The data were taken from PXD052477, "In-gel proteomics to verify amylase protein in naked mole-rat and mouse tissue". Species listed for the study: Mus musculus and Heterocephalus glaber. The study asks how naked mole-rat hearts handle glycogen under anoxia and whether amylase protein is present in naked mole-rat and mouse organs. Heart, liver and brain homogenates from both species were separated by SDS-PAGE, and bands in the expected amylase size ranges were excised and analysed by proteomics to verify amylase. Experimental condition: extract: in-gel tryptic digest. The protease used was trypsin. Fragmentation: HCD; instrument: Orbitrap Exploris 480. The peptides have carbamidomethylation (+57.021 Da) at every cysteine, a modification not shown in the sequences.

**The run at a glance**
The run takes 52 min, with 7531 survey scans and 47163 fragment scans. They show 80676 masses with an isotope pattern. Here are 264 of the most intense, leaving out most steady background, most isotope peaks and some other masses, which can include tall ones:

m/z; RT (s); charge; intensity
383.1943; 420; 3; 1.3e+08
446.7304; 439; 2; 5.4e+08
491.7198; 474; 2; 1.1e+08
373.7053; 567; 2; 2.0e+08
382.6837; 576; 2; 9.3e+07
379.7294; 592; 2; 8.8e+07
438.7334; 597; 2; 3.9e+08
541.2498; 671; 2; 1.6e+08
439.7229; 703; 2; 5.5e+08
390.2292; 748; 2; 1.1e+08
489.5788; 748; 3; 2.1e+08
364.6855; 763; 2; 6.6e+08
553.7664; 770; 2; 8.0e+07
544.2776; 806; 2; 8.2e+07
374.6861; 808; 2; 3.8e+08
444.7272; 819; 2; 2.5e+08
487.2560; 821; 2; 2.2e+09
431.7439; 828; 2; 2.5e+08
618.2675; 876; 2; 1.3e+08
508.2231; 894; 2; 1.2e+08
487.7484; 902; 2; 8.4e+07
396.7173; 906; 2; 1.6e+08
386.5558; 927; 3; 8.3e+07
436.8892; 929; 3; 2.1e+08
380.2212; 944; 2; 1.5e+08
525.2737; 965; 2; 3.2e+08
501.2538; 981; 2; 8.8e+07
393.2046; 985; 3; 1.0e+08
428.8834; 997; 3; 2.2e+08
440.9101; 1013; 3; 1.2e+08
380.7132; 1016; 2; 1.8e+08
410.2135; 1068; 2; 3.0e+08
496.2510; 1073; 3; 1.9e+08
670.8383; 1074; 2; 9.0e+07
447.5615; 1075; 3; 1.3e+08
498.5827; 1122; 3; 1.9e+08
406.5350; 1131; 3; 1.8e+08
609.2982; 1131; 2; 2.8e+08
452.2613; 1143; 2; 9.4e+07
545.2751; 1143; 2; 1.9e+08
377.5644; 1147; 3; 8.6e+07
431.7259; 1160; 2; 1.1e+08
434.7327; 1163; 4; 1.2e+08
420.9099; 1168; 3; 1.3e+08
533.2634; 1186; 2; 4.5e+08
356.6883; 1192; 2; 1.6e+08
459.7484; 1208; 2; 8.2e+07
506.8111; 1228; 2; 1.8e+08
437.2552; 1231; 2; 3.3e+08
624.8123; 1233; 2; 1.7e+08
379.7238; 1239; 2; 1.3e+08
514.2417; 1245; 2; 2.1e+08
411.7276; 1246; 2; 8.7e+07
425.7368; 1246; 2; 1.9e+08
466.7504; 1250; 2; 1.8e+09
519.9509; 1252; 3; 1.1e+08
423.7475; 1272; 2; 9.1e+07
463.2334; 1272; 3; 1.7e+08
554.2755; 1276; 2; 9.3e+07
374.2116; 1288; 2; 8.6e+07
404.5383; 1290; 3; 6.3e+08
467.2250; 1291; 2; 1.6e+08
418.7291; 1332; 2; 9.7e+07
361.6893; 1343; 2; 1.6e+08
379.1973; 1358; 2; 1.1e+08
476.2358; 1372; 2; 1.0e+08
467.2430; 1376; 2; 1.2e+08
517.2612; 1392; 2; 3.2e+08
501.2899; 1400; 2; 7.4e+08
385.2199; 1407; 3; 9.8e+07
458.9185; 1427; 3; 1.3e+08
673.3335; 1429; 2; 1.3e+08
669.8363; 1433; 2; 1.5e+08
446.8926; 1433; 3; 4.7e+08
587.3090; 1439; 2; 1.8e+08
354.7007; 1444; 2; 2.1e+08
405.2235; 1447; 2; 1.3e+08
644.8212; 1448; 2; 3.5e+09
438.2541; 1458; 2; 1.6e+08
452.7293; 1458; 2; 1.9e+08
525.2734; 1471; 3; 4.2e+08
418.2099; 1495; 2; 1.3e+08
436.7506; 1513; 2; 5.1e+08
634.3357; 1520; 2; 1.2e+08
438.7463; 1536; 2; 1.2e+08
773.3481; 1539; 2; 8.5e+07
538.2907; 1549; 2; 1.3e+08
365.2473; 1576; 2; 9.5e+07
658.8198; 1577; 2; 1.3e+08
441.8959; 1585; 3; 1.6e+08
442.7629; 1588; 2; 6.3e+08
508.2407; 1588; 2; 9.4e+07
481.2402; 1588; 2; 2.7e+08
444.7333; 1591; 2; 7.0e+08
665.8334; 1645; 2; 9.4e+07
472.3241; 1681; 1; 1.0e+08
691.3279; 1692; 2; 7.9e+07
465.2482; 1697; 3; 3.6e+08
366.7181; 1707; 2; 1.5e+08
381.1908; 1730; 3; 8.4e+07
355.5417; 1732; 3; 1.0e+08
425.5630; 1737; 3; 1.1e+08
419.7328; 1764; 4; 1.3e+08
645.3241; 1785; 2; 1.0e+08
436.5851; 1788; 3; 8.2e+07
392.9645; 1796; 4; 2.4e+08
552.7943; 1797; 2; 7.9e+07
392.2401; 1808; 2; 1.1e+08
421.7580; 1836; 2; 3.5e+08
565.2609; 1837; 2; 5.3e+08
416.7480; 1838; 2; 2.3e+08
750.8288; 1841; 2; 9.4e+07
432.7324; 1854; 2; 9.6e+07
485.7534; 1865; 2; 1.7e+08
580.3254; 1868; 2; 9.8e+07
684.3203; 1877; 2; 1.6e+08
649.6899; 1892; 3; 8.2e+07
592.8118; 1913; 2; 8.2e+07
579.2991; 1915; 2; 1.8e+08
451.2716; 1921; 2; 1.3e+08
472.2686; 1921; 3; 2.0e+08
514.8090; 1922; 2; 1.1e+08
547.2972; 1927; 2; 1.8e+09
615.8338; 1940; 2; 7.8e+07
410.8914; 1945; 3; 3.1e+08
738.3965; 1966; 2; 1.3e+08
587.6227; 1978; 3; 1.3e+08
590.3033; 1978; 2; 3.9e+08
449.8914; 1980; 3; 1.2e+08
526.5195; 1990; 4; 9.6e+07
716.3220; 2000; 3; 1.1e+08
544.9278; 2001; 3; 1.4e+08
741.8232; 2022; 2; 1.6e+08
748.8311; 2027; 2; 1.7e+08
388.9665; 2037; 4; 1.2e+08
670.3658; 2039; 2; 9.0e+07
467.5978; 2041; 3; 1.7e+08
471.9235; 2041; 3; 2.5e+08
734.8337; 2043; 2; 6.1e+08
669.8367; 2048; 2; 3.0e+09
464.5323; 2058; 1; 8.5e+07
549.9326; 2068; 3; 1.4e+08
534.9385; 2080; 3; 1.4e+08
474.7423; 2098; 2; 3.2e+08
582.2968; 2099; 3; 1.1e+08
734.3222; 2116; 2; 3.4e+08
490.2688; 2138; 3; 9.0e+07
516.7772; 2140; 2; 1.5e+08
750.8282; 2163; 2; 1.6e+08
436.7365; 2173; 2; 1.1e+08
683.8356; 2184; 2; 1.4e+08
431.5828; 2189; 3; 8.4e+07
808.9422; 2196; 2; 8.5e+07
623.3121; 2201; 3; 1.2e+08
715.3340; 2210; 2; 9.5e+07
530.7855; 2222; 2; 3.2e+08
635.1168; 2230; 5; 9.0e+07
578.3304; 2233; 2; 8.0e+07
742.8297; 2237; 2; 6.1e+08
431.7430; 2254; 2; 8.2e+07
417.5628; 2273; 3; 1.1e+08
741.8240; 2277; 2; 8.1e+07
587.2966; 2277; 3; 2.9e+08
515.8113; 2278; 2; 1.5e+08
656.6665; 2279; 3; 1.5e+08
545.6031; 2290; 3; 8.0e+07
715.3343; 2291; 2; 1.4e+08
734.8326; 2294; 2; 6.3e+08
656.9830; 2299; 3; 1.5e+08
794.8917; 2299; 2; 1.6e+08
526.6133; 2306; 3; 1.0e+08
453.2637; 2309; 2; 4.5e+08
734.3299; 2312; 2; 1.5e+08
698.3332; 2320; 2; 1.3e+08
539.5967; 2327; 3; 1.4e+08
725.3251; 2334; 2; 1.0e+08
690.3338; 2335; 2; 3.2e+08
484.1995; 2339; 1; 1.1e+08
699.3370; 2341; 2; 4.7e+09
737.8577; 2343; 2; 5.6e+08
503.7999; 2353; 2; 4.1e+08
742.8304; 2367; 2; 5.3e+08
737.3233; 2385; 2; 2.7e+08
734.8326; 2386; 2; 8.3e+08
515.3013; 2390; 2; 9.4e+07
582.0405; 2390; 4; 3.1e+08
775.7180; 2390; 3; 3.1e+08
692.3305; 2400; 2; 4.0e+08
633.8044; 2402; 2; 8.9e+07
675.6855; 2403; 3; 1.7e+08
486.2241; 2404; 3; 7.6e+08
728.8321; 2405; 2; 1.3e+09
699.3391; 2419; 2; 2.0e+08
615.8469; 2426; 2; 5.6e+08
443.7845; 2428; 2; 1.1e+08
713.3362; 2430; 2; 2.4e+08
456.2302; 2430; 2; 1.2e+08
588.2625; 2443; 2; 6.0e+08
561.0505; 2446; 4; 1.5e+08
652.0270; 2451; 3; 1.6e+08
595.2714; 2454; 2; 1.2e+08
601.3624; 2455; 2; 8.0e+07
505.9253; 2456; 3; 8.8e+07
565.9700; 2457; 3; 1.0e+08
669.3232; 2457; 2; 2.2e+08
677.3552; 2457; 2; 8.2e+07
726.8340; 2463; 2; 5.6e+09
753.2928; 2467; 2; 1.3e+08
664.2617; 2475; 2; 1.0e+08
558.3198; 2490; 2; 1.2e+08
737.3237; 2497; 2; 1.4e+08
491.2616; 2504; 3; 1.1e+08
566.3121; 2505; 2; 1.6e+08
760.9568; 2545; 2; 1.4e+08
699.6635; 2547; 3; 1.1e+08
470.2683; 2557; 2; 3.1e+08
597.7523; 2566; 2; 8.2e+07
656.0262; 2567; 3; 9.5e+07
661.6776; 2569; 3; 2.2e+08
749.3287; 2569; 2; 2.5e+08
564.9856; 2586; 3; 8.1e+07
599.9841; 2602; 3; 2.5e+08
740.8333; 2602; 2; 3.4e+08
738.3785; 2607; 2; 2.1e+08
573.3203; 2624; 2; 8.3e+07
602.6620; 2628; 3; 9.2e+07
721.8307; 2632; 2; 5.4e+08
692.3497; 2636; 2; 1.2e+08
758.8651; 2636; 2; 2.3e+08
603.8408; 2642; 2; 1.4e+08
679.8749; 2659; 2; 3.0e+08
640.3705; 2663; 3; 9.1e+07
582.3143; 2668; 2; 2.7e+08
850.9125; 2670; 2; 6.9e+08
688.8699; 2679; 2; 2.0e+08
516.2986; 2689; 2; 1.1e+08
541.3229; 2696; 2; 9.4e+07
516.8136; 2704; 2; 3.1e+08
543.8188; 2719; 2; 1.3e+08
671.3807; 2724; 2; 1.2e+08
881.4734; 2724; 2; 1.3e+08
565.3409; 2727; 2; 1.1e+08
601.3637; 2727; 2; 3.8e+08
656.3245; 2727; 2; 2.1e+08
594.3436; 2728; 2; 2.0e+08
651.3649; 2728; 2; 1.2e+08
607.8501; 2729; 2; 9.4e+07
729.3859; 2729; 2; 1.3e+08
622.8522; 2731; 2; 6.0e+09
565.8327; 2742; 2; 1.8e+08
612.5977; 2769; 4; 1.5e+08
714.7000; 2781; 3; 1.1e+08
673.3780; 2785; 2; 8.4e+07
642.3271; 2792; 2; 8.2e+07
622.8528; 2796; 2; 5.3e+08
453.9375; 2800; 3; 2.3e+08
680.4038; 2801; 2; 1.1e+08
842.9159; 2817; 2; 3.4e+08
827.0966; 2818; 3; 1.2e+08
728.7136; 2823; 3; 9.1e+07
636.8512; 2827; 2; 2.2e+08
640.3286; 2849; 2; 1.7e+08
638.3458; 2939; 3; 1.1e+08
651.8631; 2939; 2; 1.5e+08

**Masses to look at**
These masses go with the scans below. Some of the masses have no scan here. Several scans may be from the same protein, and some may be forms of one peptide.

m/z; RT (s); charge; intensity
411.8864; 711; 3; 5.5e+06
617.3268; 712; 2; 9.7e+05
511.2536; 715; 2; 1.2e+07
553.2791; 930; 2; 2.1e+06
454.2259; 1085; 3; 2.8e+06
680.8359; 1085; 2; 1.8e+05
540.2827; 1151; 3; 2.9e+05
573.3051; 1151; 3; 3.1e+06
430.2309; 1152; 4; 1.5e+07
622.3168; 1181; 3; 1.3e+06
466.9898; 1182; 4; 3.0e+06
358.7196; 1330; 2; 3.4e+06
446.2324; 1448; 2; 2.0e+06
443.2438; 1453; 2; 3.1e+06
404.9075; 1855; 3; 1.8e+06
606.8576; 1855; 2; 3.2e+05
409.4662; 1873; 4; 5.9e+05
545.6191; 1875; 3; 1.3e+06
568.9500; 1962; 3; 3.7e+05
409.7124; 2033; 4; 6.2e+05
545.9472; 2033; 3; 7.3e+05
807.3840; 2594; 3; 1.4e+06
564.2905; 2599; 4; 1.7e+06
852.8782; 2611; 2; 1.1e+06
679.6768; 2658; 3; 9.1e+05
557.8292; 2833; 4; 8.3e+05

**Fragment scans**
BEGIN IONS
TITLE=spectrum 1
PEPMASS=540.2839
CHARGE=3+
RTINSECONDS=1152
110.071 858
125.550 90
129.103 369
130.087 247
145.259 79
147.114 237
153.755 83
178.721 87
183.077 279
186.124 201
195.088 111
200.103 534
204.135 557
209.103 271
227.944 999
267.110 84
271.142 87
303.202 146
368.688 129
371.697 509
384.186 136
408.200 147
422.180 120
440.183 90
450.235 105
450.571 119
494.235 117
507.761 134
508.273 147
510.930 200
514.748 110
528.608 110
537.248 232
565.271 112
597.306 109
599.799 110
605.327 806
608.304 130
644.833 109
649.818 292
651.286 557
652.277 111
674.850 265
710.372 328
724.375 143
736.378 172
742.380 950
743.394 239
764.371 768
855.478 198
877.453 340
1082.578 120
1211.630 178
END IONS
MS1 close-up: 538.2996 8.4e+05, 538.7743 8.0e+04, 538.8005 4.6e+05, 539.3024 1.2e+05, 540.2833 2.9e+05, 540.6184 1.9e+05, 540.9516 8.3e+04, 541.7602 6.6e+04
Possible peptides:
#1 AQAHENIIHGSGTVGK (99%)
Peak annotations:
147.114 y1 +K
204.135 y2 +G
303.202 y3 +V
605.327 y7
742.380 y8 +H
371.697 y8^2
855.478 y9 +I
1211.630 y12 +ENI
674.850 y13^2 +H
450.235 y13^3
710.372 y14^2 +A
200.103 b2 +AQ
271.142 b3 +A
408.200 b4 +H
537.248 b5 +E
651.286 b6 +N
764.371 b7 +I
877.453 b8 +I
507.761 b9^2 +H
608.304 b12^2 +GSG
129.103 y1-H2O
130.087 y1-NH3
186.124 y2-H2O
724.375 y8-H2O
183.077 b2-NH3
649.818 b13-H2O^2
736.378 a7
195.088 int. HG
209.103 int. AH
267.110 int. HE
494.235 int. HENI
110.071 immonium H
450.571 y13^3+i

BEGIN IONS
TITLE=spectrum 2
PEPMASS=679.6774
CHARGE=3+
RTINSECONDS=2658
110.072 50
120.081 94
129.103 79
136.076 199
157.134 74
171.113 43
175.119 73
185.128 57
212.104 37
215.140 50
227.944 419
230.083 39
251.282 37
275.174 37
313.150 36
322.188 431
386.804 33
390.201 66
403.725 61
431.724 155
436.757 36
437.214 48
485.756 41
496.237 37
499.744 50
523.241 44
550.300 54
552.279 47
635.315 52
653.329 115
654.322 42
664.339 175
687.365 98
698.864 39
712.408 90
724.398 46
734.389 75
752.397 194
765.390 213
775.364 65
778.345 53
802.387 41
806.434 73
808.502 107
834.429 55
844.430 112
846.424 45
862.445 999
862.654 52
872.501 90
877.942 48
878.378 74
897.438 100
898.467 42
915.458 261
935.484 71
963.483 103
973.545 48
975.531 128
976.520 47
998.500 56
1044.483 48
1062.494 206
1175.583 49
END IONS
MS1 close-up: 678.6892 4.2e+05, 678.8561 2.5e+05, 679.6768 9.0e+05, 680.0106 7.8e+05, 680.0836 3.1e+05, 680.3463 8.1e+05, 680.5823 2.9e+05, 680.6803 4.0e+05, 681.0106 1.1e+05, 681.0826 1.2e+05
Possible peptides:
#1 LATEHTVYM[+15.9949]LPTNLDFR (99%)
Peak annotations:
175.119 y1 +R
322.188 y2 +F
437.214 y3 +D
550.300 y4 +L
664.339 y5 +N
765.390 y6 +T
862.445 y7 +P
431.724 y7^2
975.531 y8 +L
185.128 b2 +LA
552.279 b5 +TEH
653.329 b6 +T
752.397 b7 +V
915.458 b8 +Y
1062.494 b9 +M[+15.9949]
1175.583 b10 +L
844.430 y7-H2O
635.315 b6-H2O
734.389 b7-H2O
897.438 b8-H2O
998.500 b9-CH4SO
1044.483 b9-H2O
157.134 a2
724.398 a7
313.150 int. PTN
110.072 immonium H
120.081 immonium F
136.076 immonium Y

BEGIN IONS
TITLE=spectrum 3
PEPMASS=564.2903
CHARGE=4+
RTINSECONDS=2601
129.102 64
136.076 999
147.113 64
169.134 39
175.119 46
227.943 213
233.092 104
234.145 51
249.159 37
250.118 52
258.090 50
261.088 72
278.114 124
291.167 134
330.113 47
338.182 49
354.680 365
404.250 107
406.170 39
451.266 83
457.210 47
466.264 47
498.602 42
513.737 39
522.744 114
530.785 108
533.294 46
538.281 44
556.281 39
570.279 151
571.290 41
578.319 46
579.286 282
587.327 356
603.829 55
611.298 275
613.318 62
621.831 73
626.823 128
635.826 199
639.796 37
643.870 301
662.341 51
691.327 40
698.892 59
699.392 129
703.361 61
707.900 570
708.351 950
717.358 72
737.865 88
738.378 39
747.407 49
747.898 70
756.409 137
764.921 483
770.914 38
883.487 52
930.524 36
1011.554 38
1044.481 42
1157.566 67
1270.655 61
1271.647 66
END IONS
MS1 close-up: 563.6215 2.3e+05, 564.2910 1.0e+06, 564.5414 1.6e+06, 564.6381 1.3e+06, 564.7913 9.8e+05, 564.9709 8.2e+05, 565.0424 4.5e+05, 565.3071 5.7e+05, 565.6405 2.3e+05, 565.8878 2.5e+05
Possible peptides:
#1 EAM[+15.9949]KGPREEIIYLPCIYR (99%)
Peak annotations:
175.119 y1 +R
338.182 y2 +Y
451.266 y3 +I
611.298 y4 +C
708.351 y5 +P
354.680 y5^2
1044.481 b9
522.744 b9^2
1157.566 b10 +I
579.286 b10^2
1270.655 b11 +I
635.826 b11^2
717.358 b12^2 +Y
691.327 y5-NH3
330.113 b3-H2O
513.737 b9-H2O^2
570.279 b10-H2O^2
626.823 b11-H2O^2
258.090 int. PC
136.076 immonium Y
Probable co-eluting peptide: YNQILRIEEELGSK, 3+, precursor 564.64. Ions: y1 147.113, y2 234.145, b2 278.114, y3 291.167, y4 404.250, b3 406.170, y5 533.294, y6 662.341

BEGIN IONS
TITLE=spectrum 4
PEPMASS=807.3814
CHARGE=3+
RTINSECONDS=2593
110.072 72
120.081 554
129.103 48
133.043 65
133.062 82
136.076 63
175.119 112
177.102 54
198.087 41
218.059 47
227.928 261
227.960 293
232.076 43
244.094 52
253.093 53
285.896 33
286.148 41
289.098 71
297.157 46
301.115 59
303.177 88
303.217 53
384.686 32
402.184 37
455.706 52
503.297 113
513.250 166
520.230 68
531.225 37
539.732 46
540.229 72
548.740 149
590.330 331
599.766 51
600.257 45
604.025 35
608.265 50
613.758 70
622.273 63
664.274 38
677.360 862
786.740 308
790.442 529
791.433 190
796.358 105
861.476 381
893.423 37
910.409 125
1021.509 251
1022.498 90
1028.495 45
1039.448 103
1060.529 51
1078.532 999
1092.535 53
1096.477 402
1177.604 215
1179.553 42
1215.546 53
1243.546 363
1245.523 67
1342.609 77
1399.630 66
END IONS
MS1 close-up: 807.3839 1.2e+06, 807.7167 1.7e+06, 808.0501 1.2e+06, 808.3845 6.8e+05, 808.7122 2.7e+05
Possible peptides:
#1 FLHDPDANEGFVGCALSSSIQR (99%)
Peak annotations:
175.119 y1 +R
303.177 y2 +Q
503.297 y4 +SI
590.330 y5 +S
677.360 y6 +S
790.442 y7 +L
861.476 y8 +A
1021.509 y9 +C
1078.532 y10 +G
1177.604 y11 +V
513.250 b4
796.358 b7 +PDA
910.409 b8 +N
455.706 b8^2
1039.448 b9 +E
520.230 b9^2
1096.477 b10 +G
548.740 b10^2
1243.546 b11 +F
622.273 b11^2
1342.609 b12 +V
1399.630 b13 +G
286.148 y2-NH3
1060.529 y10-H2O
539.732 b10-H2O^2
540.229 b10-NH3^2
613.758 b11-NH3^2
1215.546 a11
218.059 int. GC
232.076 int. CA
244.094 int. NE
253.093 int. HD
289.098 int. GCA
301.115 int. DAN
402.184 int. GCAL
110.072 immonium H
120.081 immonium F
133.043 immonium C(cam)

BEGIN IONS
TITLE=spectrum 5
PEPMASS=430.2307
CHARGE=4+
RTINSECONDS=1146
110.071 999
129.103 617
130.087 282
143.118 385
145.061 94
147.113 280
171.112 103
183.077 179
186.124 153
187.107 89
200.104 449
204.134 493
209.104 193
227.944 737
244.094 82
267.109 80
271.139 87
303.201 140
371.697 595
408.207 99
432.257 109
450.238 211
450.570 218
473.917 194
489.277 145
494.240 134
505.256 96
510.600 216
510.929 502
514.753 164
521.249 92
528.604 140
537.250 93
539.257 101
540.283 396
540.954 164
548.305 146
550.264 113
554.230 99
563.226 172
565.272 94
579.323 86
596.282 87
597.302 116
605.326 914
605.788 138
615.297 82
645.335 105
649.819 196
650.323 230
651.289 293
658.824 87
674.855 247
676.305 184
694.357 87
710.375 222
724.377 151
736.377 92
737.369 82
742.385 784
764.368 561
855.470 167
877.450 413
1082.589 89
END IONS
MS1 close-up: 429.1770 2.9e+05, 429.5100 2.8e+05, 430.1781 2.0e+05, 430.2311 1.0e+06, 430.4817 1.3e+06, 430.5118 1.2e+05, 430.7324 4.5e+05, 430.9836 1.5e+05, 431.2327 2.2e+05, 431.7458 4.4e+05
Compared with scan 1, this peptide measures about 99.06 Da heavier. The two peak together, so the shorter may have broken off the longer in the ion source. Recurring here: that scan's y3, y7, y8, y8^2, y9, y13^2, y13^3 and y14^2.
Possible peptides:
#1 VAQAHENIIHGSGTVGK (99%)
Peak annotations:
147.113 y1 +K
204.134 y2 +G
303.201 y3 +V
548.305 y6 +SGT
605.326 y7 +G
742.385 y8 +H
371.697 y8^2
855.470 y9 +I
1082.589 y11 +NI
674.855 y13^2 +HE
450.238 y13^3
710.375 y14^2 +A
473.917 y14^3
540.283 y16^3 +AQ
171.112 b2 +VA
129.103 y1-H2O
130.087 y1-NH3
186.124 y2-H2O
187.107 y2-NH3
724.377 y8-H2O
143.118 a2
145.061 int. GS
200.104 int. AQ
209.104 int. AH
244.094 int. EN
267.109 int. HE
271.139 int. AQA
494.240 int. HENI
110.071 immonium H
450.570 y13^3+i

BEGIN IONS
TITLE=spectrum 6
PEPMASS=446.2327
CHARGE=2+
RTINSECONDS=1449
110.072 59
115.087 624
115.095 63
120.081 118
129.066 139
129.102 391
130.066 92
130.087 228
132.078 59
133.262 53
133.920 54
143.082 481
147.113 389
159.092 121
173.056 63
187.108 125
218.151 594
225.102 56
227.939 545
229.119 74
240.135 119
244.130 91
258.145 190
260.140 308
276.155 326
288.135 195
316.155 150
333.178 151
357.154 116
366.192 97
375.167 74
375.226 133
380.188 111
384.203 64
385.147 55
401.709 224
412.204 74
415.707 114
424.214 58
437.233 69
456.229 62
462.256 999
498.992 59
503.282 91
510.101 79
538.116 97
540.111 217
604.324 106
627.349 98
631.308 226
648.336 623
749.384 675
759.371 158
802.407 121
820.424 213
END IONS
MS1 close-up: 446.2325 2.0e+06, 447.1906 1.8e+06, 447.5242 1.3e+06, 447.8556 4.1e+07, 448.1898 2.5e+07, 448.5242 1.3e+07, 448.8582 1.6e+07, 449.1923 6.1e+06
Possible peptides:
#1 AATWSVEK (99%)
Peak annotations:
147.113 y1 +K
276.155 y2 +E
375.226 y3 +V
462.256 y4 +S
648.336 y5 +W
749.384 y6 +T
820.424 y7 +A
143.082 b2 +AA
244.130 b3 +T
129.102 y1-H2O
130.087 y1-NH3
258.145 y2-H2O
631.308 y5-NH3
316.155 y5-NH3^2
366.192 y6-H2O^2
802.407 y7-H2O
401.709 y7-H2O^2
412.204 b4-H2O
115.087 a2
187.108 int. SV
229.119 int. VE
260.140 int. TW-CO
288.135 int. TW
357.154 int. TWS-H2O
375.167 int. TWS
159.092 immonium W

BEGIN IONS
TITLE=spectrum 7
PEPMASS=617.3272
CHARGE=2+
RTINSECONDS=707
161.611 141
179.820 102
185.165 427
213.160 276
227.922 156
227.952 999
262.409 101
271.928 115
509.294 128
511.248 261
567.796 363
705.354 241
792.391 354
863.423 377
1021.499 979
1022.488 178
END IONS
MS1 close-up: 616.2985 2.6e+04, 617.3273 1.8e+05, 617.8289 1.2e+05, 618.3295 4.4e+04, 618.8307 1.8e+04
Possible peptides:
#1 VLGTASSEEGRK (90%)
Peak annotations:
705.354 y6
792.391 y7 +S
863.423 y8 +A
1021.499 y10 +GT
511.248 y10^2
567.796 y11^2 +L
213.160 b2 +VL
185.165 a2

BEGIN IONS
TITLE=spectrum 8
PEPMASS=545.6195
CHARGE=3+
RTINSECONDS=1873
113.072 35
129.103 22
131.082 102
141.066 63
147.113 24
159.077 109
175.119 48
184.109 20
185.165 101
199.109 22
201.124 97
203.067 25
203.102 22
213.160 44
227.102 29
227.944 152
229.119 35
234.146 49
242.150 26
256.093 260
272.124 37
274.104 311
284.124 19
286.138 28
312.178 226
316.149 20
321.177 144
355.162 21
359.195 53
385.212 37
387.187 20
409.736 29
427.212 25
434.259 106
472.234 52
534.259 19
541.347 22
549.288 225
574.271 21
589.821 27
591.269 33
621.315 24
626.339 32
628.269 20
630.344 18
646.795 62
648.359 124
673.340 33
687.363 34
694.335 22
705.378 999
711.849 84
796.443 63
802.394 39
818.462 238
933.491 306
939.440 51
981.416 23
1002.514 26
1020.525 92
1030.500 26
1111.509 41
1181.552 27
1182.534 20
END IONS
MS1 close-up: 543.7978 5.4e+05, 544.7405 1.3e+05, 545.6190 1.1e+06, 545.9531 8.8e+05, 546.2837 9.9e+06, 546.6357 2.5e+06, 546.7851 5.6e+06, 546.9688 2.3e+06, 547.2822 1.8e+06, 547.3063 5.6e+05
Possible peptides:
#1 IVLQNGAHEVFDHR (99%)
Peak annotations:
175.119 y1 +R
312.178 y2 +H
427.212 y3 +D
574.271 y4 +F
673.340 y5 +V
802.394 y6 +E
939.440 y7 +H
534.259 y9^2 +GA
1181.552 y10 +N
591.269 y10^2
711.849 y12^2 +LQ
213.160 b2 +IV
646.795 y11-NH3^2
185.165 a2
Probable co-eluting peptide: ASDLGVDLSSK, 2+, precursor 546.28. Ions: y1 147.113, b2 159.077, y2 234.146, b3 274.104, y3 321.177, b4 387.187, y4 434.259, y5 549.288, y6 648.359, y7 705.378, y8 818.462, y9 933.491, y10 1020.525

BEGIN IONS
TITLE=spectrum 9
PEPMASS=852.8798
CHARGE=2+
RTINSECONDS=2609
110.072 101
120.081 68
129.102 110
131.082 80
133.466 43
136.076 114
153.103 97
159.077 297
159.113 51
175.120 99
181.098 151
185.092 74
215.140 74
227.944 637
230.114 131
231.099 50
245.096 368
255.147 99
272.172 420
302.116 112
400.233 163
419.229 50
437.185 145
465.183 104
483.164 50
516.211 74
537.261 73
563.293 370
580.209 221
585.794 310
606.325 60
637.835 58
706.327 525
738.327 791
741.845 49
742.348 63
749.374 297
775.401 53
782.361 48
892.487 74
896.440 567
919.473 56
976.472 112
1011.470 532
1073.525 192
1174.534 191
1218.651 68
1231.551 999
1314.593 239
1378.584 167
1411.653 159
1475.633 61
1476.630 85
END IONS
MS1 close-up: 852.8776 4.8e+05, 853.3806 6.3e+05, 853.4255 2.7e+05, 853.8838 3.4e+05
Possible peptides:
#1 SAAPM[+15.9949]GYDFWYQPR (99%)
Peak annotations:
175.120 y1 +R
272.172 y2 +P
400.233 y3 +Q
563.293 y4 +Y
749.374 y5 +W
896.440 y6 +F
1011.470 y7 +D
1174.534 y8 +Y
1231.551 y9 +G
1378.584 y10 +M[+15.9949]
1475.633 y11 +P
738.327 y11^2
159.077 b2 +SA
230.114 b3 +A
255.147 y2-NH3
1314.593 y10-CH4SO
1411.653 y11-CH4SO
706.327 y11-CH4SO^2
131.082 a2
245.096 int. PM[+15.9949]
302.116 int. PM[+15.9949]G
465.183 int. PM[+15.9949]GY
580.209 int. PM[+15.9949]GYD
120.081 immonium F
136.076 immonium Y
1476.630 y11+i

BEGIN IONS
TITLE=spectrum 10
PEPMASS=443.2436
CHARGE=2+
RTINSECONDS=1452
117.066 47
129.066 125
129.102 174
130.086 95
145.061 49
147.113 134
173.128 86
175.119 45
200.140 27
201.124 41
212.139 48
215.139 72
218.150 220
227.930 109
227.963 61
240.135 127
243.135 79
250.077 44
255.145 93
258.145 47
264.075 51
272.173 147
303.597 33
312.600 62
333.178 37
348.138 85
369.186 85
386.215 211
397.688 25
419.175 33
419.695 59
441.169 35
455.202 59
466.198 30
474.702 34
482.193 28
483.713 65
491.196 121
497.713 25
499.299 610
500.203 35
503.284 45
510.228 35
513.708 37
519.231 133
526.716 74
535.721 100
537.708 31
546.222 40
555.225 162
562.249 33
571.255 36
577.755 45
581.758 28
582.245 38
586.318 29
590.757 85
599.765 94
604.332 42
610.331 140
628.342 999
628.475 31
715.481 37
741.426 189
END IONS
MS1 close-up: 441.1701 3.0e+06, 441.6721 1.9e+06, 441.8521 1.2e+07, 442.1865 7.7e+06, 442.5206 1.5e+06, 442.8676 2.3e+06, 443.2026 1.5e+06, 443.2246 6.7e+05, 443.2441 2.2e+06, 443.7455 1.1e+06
Possible peptides:
#1 GSIEINPR (99%)
Peak annotations:
175.119 y1 +R
272.173 y2 +P
386.215 y3 +N
499.299 y4 +I
628.342 y5 +E
741.426 y6 +I
145.061 b2 +GS
258.145 b3 +I
255.145 y2-NH3
369.186 y3-NH3
610.331 y5-H2O
240.135 b3-H2O
117.066 a2
173.128 int. SI-CO
201.124 int. SI
215.139 int. IE-CO
243.135 int. IE

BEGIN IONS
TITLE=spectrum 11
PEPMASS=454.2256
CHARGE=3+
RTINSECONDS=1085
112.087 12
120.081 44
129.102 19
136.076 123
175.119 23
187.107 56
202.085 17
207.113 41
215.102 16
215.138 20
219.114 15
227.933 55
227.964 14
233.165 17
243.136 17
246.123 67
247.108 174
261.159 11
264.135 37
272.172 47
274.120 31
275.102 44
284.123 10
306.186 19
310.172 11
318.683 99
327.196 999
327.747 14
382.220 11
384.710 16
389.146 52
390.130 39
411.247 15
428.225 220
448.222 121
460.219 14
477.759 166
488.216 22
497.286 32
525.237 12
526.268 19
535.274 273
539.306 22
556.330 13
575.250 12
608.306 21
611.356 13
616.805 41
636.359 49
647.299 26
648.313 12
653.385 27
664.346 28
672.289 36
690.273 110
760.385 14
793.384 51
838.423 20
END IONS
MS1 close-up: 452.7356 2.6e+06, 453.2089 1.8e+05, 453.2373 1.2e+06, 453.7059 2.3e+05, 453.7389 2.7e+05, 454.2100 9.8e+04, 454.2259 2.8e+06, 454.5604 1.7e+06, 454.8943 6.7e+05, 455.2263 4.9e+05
Possible peptides:
#1 QYDVSDPQRPR (99%)
Peak annotations:
175.119 y1 +R
272.172 y2 +P
556.330 y4 +QR
653.385 y5 +P
327.196 y5^2
384.710 y6^2 +D
428.225 y7^2 +S
477.759 y8^2 +V
535.274 y9^2 +D
616.805 y10^2 +Y
411.247 y3-NH3
539.306 y4-NH3
636.359 y5-NH3
318.683 y5-NH3^2
838.423 y7-NH3
526.268 y9-H2O^2
274.120 b2-H2O
275.102 b2-NH3
389.146 b3-H2O
390.130 b3-NH3
488.216 b4-H2O
575.250 b5-H2O
690.273 b6-H2O
264.135 a2
448.222 precursor-H2O^3
187.107 int. VS
215.102 int. DV
382.220 int. PQR
112.087 immonium R-NH3
136.076 immonium Y

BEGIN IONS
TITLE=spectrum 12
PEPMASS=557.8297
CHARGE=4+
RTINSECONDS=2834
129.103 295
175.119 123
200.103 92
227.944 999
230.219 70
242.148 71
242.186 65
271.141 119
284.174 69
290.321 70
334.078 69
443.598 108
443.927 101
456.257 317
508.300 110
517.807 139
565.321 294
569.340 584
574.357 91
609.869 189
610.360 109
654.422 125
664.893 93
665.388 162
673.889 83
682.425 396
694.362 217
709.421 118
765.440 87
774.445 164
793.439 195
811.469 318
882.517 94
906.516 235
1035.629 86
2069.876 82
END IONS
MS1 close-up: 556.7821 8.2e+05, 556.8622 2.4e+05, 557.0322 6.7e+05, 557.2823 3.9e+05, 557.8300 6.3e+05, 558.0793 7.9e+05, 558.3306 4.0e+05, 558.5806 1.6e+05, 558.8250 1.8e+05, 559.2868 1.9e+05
Possible peptides:
#1 LRADLLEAQALKLVEGPHVR (99%)
Peak annotations:
175.119 y1 +R
508.300 y4 +PHV
565.321 y5 +G
694.362 y6 +E
793.439 y7 +V
906.516 y8 +L
517.807 y9^2 +K
574.357 y10^2 +L
609.869 y11^2 +A
709.421 y13^2 +AQ
456.257 b4
569.340 b5 +L
682.425 b6 +L
811.469 b7 +E
882.517 b8 +A
664.893 y12-H2O^2
200.103 int. AQ
242.186 int. LK
271.141 int. AQA

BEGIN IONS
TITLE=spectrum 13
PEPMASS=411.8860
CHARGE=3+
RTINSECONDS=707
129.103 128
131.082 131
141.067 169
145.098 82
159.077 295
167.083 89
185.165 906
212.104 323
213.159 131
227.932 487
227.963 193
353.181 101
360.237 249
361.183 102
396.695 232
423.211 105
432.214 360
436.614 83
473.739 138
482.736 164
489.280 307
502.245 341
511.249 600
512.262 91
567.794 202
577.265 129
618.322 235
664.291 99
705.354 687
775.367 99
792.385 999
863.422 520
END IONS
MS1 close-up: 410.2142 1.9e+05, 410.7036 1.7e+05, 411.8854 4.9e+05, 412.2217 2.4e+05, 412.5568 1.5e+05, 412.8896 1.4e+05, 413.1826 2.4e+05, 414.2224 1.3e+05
The same neutral mass as scan 7, in a different charge state and at about the same time. The peaks in common include that scan's b2, y6, y7, y8, y10^2 and y11^2.
Possible peptides:
#1 VLGTASSEEGRK (99%)
Peak annotations:
360.237 y3 +GRK
489.280 y4 +E
618.322 y5 +E
705.354 y6 +S
353.181 y6^2
792.385 y7 +S
396.695 y7^2
863.422 y8 +A
432.214 y8^2
482.736 y9^2 +T
511.249 y10^2 +G
567.794 y11^2 +L
213.159 b2 +VL
129.103 y1-H2O
775.367 y7-NH3
423.211 y8-H2O^2
473.739 y9-H2O^2
502.245 y10-H2O^2
185.165 a2
131.082 int. GT-CO
141.067 int. GT-H2O
159.077 int. GT

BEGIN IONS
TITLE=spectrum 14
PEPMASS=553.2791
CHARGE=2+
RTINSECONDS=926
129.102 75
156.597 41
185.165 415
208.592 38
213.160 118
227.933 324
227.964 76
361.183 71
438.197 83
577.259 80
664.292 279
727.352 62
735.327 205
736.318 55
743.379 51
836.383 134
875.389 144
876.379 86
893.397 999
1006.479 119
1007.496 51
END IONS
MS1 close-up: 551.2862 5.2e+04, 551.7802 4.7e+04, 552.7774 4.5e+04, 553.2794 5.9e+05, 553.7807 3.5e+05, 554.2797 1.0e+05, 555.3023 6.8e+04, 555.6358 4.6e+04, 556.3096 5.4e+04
Compared with scan 13, the neutral mass is about 128.09 Da lighter. Recurring here: scan 13's b2. Shifted by that mass: scan 13's y4 to 361.183 (y3 here), y6 to 577.259 (y5 here), y7 to 664.292 (y6 here), y8 to 735.327 (y7 here).
Possible peptides:
#1 VLGTASSEEGR (99%)
Peak annotations:
361.183 y3 +EGR
577.259 y5 +SE
664.292 y6 +S
735.327 y7 +A
836.383 y8 +T
893.397 y9 +G
1006.479 y10 +L
213.160 b2 +VL
875.389 y9-H2O
876.379 y9-NH3
438.197 y9-H2O^2
185.165 a2

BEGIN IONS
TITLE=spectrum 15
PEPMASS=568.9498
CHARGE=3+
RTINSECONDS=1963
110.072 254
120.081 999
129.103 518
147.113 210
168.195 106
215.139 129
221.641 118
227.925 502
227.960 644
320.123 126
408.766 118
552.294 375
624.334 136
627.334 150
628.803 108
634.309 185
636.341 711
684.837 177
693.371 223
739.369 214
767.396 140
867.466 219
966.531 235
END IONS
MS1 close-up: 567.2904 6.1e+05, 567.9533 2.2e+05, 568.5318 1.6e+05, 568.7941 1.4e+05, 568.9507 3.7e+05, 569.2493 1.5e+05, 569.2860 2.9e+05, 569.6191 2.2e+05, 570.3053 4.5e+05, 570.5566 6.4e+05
Possible peptides:
#1 DGFNPAHVKDGLYGSK (99%)
Peak annotations:
147.113 y1 +K
624.334 y6
739.369 y7 +D
867.466 y8 +K
966.531 y9 +V
552.294 y10^2 +H
636.341 y12^2 +PA
693.371 y13^2 +N
320.123 b3 +DGF
129.103 y1-H2O
627.334 y12-H2O^2
684.837 y13-NH3^2
110.072 immonium H
120.081 immonium F

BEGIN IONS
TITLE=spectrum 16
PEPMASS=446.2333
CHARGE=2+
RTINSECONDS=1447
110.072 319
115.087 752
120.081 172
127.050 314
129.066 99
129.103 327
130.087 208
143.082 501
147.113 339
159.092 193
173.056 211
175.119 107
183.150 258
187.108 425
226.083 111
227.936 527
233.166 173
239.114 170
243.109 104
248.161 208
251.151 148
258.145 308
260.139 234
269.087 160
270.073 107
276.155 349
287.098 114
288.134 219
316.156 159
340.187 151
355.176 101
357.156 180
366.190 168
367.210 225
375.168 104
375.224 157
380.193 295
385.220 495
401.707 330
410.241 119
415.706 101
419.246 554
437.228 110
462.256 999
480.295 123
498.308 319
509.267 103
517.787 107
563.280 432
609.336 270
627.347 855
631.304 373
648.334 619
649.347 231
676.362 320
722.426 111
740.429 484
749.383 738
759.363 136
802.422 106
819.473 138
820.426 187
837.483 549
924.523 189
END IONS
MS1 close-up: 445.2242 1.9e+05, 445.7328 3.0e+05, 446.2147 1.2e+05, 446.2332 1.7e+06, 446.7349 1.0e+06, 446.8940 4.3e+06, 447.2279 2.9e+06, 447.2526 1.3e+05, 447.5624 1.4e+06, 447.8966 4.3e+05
The same precursor as scan 6 and at about the same time. The peaks in common include that scan's b2, y1, y2, y3, y4, y5, y6 and y7.
Possible peptides:
#1 AATWSVEK (99%)
Peak annotations:
147.113 y1 +K
276.155 y2 +E
375.224 y3 +V
462.256 y4 +S
648.334 y5 +W
749.383 y6 +T
820.426 y7 +A
143.082 b2 +AA
129.103 y1-H2O
130.087 y1-NH3
258.145 y2-H2O
631.304 y5-NH3
316.156 y5-NH3^2
366.190 y6-H2O^2
401.707 y7-H2O^2
115.087 a2
437.228 precursor-H2O^2
357.156 int. TWS-H2O
375.168 int. TWS
159.092 immonium W
Probable co-eluting peptide: GDNQSPIELHTK, 3+, precursor 446.89. Ions: b2 173.056, y2 248.161, b3 287.098, y3 385.220, y5 627.347, y6 740.429, y7 837.483

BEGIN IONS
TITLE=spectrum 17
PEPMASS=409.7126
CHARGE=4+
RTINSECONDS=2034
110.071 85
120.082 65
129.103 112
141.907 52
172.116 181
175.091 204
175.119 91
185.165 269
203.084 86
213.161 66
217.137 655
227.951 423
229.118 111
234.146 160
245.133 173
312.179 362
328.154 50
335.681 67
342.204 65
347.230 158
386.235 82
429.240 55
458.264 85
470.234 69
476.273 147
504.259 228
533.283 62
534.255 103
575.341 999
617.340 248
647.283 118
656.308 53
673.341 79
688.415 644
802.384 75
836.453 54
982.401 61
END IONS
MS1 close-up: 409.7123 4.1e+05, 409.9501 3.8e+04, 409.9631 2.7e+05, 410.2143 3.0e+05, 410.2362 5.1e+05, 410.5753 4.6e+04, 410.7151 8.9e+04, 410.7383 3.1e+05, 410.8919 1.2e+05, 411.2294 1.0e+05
Against scan 8, the neutral mass is about 0.98 Da heavier. Recurring here: scan 8's b2, y1, y2, y5, y6 and y9^2.
Possible peptides:
#1 IVLQN[+0.9840]GAHEVFDHR (85%)
Peak annotations:
175.119 y1 +R
312.179 y2 +H
673.341 y5 +VFD
802.384 y6 +E
470.234 y7^2 +H
534.255 y9^2 +GA
213.161 b2 +IV
656.308 y5-NH3
647.283 y11-NH3^2
185.165 a2
110.071 immonium H
120.082 immonium F

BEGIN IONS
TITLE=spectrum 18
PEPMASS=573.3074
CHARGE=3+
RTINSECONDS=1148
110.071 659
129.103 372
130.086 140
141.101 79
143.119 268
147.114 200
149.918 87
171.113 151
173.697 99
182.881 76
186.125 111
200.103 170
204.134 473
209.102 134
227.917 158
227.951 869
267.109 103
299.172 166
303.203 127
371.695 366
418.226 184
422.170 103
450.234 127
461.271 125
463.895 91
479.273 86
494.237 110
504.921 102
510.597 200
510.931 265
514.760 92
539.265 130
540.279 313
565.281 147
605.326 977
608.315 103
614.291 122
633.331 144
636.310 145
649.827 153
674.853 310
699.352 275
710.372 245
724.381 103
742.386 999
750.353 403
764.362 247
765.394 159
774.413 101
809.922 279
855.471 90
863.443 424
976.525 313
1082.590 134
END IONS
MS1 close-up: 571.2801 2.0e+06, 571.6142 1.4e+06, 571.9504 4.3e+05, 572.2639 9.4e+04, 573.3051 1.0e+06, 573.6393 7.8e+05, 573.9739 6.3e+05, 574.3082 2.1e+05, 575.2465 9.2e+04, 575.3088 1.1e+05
Same neutral mass as scan 5, in a different charge state and at about the same time. The peaks in common include scan 5's y7, y8, y8^2, y9, y11, y13^2, y14^2 and y16^3.
Possible peptides:
#1 VAQAHENIIHGSGTVGK (99%)
Peak annotations:
147.114 y1 +K
204.134 y2 +G
303.203 y3 +V
461.271 y5 +GT
605.326 y7 +GS
742.386 y8 +H
371.695 y8^2
855.471 y9 +I
1082.590 y11 +NI
674.853 y13^2 +HE
710.372 y14^2 +A
809.922 y16^2 +AQ
540.279 y16^3
171.113 b2 +VA
299.172 b3 +Q
636.310 b6 +AHE
750.353 b7 +N
863.443 b8 +I
976.525 b9 +I
129.103 y1-H2O
130.086 y1-NH3
186.125 y2-H2O
724.381 y8-H2O
765.394 y15-H2O^2
699.352 b14-H2O^2
143.119 a2
608.315 a6
200.103 int. AQ
209.102 int. AH
267.109 int. HE
494.237 int. HENI
110.071 immonium H

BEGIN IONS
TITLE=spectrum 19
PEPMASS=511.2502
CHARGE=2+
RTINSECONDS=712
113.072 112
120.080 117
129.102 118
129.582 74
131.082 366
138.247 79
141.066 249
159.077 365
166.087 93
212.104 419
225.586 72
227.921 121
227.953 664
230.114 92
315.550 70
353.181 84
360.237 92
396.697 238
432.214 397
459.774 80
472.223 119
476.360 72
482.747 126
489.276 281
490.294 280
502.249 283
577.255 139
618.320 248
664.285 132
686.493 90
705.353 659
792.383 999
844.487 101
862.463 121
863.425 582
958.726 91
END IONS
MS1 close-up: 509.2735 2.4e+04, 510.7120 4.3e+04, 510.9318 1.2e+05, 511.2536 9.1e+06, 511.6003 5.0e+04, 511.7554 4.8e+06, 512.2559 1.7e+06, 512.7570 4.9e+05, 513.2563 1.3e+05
Compared with scan 13, this peptide measures about 212.15 Da lighter. The peaks in common include that scan's y5, y6, y6^2, y7, y7^2, y8, y8^2 and y9^2.
Possible peptides:
#1 GTASSEEGRK (99%)
Peak annotations:
360.237 y3 +GRK
489.276 y4 +E
618.320 y5 +E
705.353 y6 +S
353.181 y6^2
792.383 y7 +S
396.697 y7^2
863.425 y8 +A
432.214 y8^2
482.747 y9^2 +T
159.077 b2 +GT
230.114 b3 +A
129.102 y1-H2O
141.066 b2-H2O
212.104 b3-H2O
131.082 a2
502.249 precursor-H2O^2

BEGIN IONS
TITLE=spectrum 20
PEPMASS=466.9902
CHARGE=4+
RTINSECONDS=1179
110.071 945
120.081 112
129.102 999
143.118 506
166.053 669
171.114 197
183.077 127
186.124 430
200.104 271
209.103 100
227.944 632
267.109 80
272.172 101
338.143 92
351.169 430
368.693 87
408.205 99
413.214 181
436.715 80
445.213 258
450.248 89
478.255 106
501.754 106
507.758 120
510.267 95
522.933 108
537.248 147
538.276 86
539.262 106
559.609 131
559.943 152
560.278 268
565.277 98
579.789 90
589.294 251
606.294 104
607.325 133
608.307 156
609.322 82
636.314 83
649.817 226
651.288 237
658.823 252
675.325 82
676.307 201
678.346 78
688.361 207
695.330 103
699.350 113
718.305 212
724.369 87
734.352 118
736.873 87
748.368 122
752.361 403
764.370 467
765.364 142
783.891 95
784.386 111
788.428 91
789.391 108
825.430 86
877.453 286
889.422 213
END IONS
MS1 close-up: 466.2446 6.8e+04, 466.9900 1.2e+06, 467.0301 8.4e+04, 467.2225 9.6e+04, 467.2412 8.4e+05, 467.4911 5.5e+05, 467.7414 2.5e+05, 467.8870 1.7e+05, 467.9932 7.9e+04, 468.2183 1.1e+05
Compared with scan 18, the neutral mass is about 147.03 Da heavier. Recurring here: scan 18's b2 and b6. Shifted by that mass, divided by the ion's charge: that scan's y2 to 351.169 (y3 here), y5 to 608.307 (y6 here), y7 to 752.361 (y8 here), y8 to 889.422 (y9 here), y8^2 to 445.213 (y9^2 here).
Possible peptides:
#1 VAQAHENIIHGSGTVGKM[+15.9949] (99%)
Peak annotations:
166.053 y1 +M[+15.9949]
351.169 y3 +GK
608.307 y6 +GTV
695.330 y7 +S
752.361 y8 +G
889.422 y9 +H
445.213 y9^2
501.754 y10^2 +I
748.368 y14^2
783.891 y15^2 +A
522.933 y15^3
589.294 y17^3 +AQ
171.114 b2 +VA
636.314 b6
688.361 y8-CH4SO
734.352 y8-H2O
413.214 y9-CH4SO^2
699.350 b14-H2O^2
143.118 a2
338.143 int. AHE
110.071 immonium H
784.386 y15^2+i

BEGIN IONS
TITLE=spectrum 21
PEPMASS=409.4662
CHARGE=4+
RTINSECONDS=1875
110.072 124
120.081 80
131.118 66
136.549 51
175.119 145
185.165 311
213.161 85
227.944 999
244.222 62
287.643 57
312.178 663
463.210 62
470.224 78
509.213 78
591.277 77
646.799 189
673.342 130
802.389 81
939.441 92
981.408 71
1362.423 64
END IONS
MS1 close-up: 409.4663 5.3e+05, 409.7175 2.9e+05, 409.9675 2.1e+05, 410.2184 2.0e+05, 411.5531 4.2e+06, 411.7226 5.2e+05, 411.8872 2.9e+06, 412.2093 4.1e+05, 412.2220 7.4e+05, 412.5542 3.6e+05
The same neutral mass as scan 8, in a different charge state and at about the same time. Recurring here: that scan's b2, y1, y2, y5, y6, y7 and y10^2.
Possible peptides:
#1 IVLQNGAHEVFDHR (99%)
Peak annotations:
175.119 y1 +R
312.178 y2 +H
287.643 y4^2 +FD
673.342 y5 +V
802.389 y6 +E
939.441 y7 +H
470.224 y7^2
591.277 y10^2 +NGA
213.161 b2 +IV
646.799 y11-NH3^2
185.165 a2
110.072 immonium H
120.081 immonium F

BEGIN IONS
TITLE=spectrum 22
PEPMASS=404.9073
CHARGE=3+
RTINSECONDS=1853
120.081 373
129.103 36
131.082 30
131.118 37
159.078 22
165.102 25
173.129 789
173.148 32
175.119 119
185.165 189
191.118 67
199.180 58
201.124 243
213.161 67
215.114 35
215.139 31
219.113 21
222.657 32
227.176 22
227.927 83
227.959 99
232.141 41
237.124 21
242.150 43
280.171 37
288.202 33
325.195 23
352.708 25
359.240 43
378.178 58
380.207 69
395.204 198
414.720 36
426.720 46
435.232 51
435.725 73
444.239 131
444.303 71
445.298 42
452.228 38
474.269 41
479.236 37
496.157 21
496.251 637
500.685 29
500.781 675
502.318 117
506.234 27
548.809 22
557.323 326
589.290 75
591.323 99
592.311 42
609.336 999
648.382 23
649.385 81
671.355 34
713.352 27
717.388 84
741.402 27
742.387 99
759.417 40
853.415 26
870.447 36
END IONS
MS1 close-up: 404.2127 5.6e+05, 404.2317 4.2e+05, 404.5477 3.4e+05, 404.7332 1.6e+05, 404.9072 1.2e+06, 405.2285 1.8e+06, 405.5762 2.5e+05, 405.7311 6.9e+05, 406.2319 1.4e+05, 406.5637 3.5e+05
Possible peptides:
#1 VLLQAEDRLR (99%)
Peak annotations:
175.119 y1 +R
288.202 y2 +L
444.303 y3 +R
222.657 y3^2
280.171 y4^2 +D
759.417 y6 +AE
380.207 y6^2
444.239 y7^2 +Q
500.781 y8^2 +L
557.323 y9^2 +L
213.161 b2 +VL
671.355 y5-NH3
741.402 y6-H2O
742.387 y6-NH3
870.447 y7-NH3
435.232 y7-H2O^2
435.725 y7-NH3^2
548.809 y9-NH3^2
185.165 a2

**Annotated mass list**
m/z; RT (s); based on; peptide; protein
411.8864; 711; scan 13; VLGTASSEEGRK; CRYZ
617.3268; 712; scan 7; VLGTASSEEGRK; CRYZ
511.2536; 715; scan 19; GTASSEEGRK; CRYZ
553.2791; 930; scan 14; VLGTASSEEGR; CRYZ
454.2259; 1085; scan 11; QYDVSDPQRPR; SELENBP1
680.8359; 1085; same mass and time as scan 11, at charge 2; QYDVSDPQRPR; SELENBP1
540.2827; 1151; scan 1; AQAHENIIHGSGTVGK; CRYZ
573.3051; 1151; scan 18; VAQAHENIIHGSGTVGK; CRYZ
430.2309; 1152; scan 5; VAQAHENIIHGSGTVGK; CRYZ
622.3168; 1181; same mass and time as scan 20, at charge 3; VAQAHENIIHGSGTVGKM[+15.9949]; CRYZ
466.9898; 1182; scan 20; VAQAHENIIHGSGTVGKM[+15.9949]; CRYZ
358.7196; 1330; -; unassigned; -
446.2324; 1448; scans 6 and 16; AATWSVEK; SELENBP1
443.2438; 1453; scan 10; GSIEINPR; CRYZ
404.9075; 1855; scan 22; VLLQAEDRLR; Mlycd
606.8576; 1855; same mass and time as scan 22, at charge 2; VLLQAEDRLR; Mlycd
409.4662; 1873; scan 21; IVLQNGAHEVFDHR; CRYZ
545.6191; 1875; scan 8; IVLQNGAHEVFDHR; CRYZ
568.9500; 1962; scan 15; DGFNPAHVKDGLYGSK; SELENBP1
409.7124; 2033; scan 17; IVLQN[+0.9840]GAHEVFDHR; CRYZ
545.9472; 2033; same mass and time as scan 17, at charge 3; IVLQN[+0.9840]GAHEVFDHR; CRYZ
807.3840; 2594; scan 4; FLHDPDANEGFVGCALSSSIQR; SELENBP1
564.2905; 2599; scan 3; EAM[+15.9949]KGPREEIIYLPCIYR; SELENBP1
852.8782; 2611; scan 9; SAAPM[+15.9949]GYDFWYQPR; SELENBP1
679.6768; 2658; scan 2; LATEHTVYM[+15.9949]LPTNLDFR; CRYZ
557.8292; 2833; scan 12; LRADLLEAQALKLVEGPHVR; Mlycd

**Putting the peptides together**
- Scans 1, 2, 5, 7, 8, 10, 13, 14, 17, 18, 19, 20 and 21: 9 peptides of Quinone oxidoreductase (CRYZ, A0A0P6JBQ4, Heterocephalus glaber). These scans cover residues 108-124, 176-201, 250-257 and 308-325 of its 329 residues.
- Scans 3, 4, 6, 9, 11, 15 and 16: 6 peptides of Methanethiol oxidase (SELENBP1, A0A0P6IX83, Heterocephalus glaber). These scans cover residues 16-33, 181-194, 211-226, 254-275, 281-288 and 333-343 of its 471 residues.
- Scans 12 and 22: 2 peptides of Malonyl-CoA decarboxylase, mitochondrial (Mlycd, Q99J39, Mus musculus). These scans cover residues 120-129 and 156-175 of its 492 residues.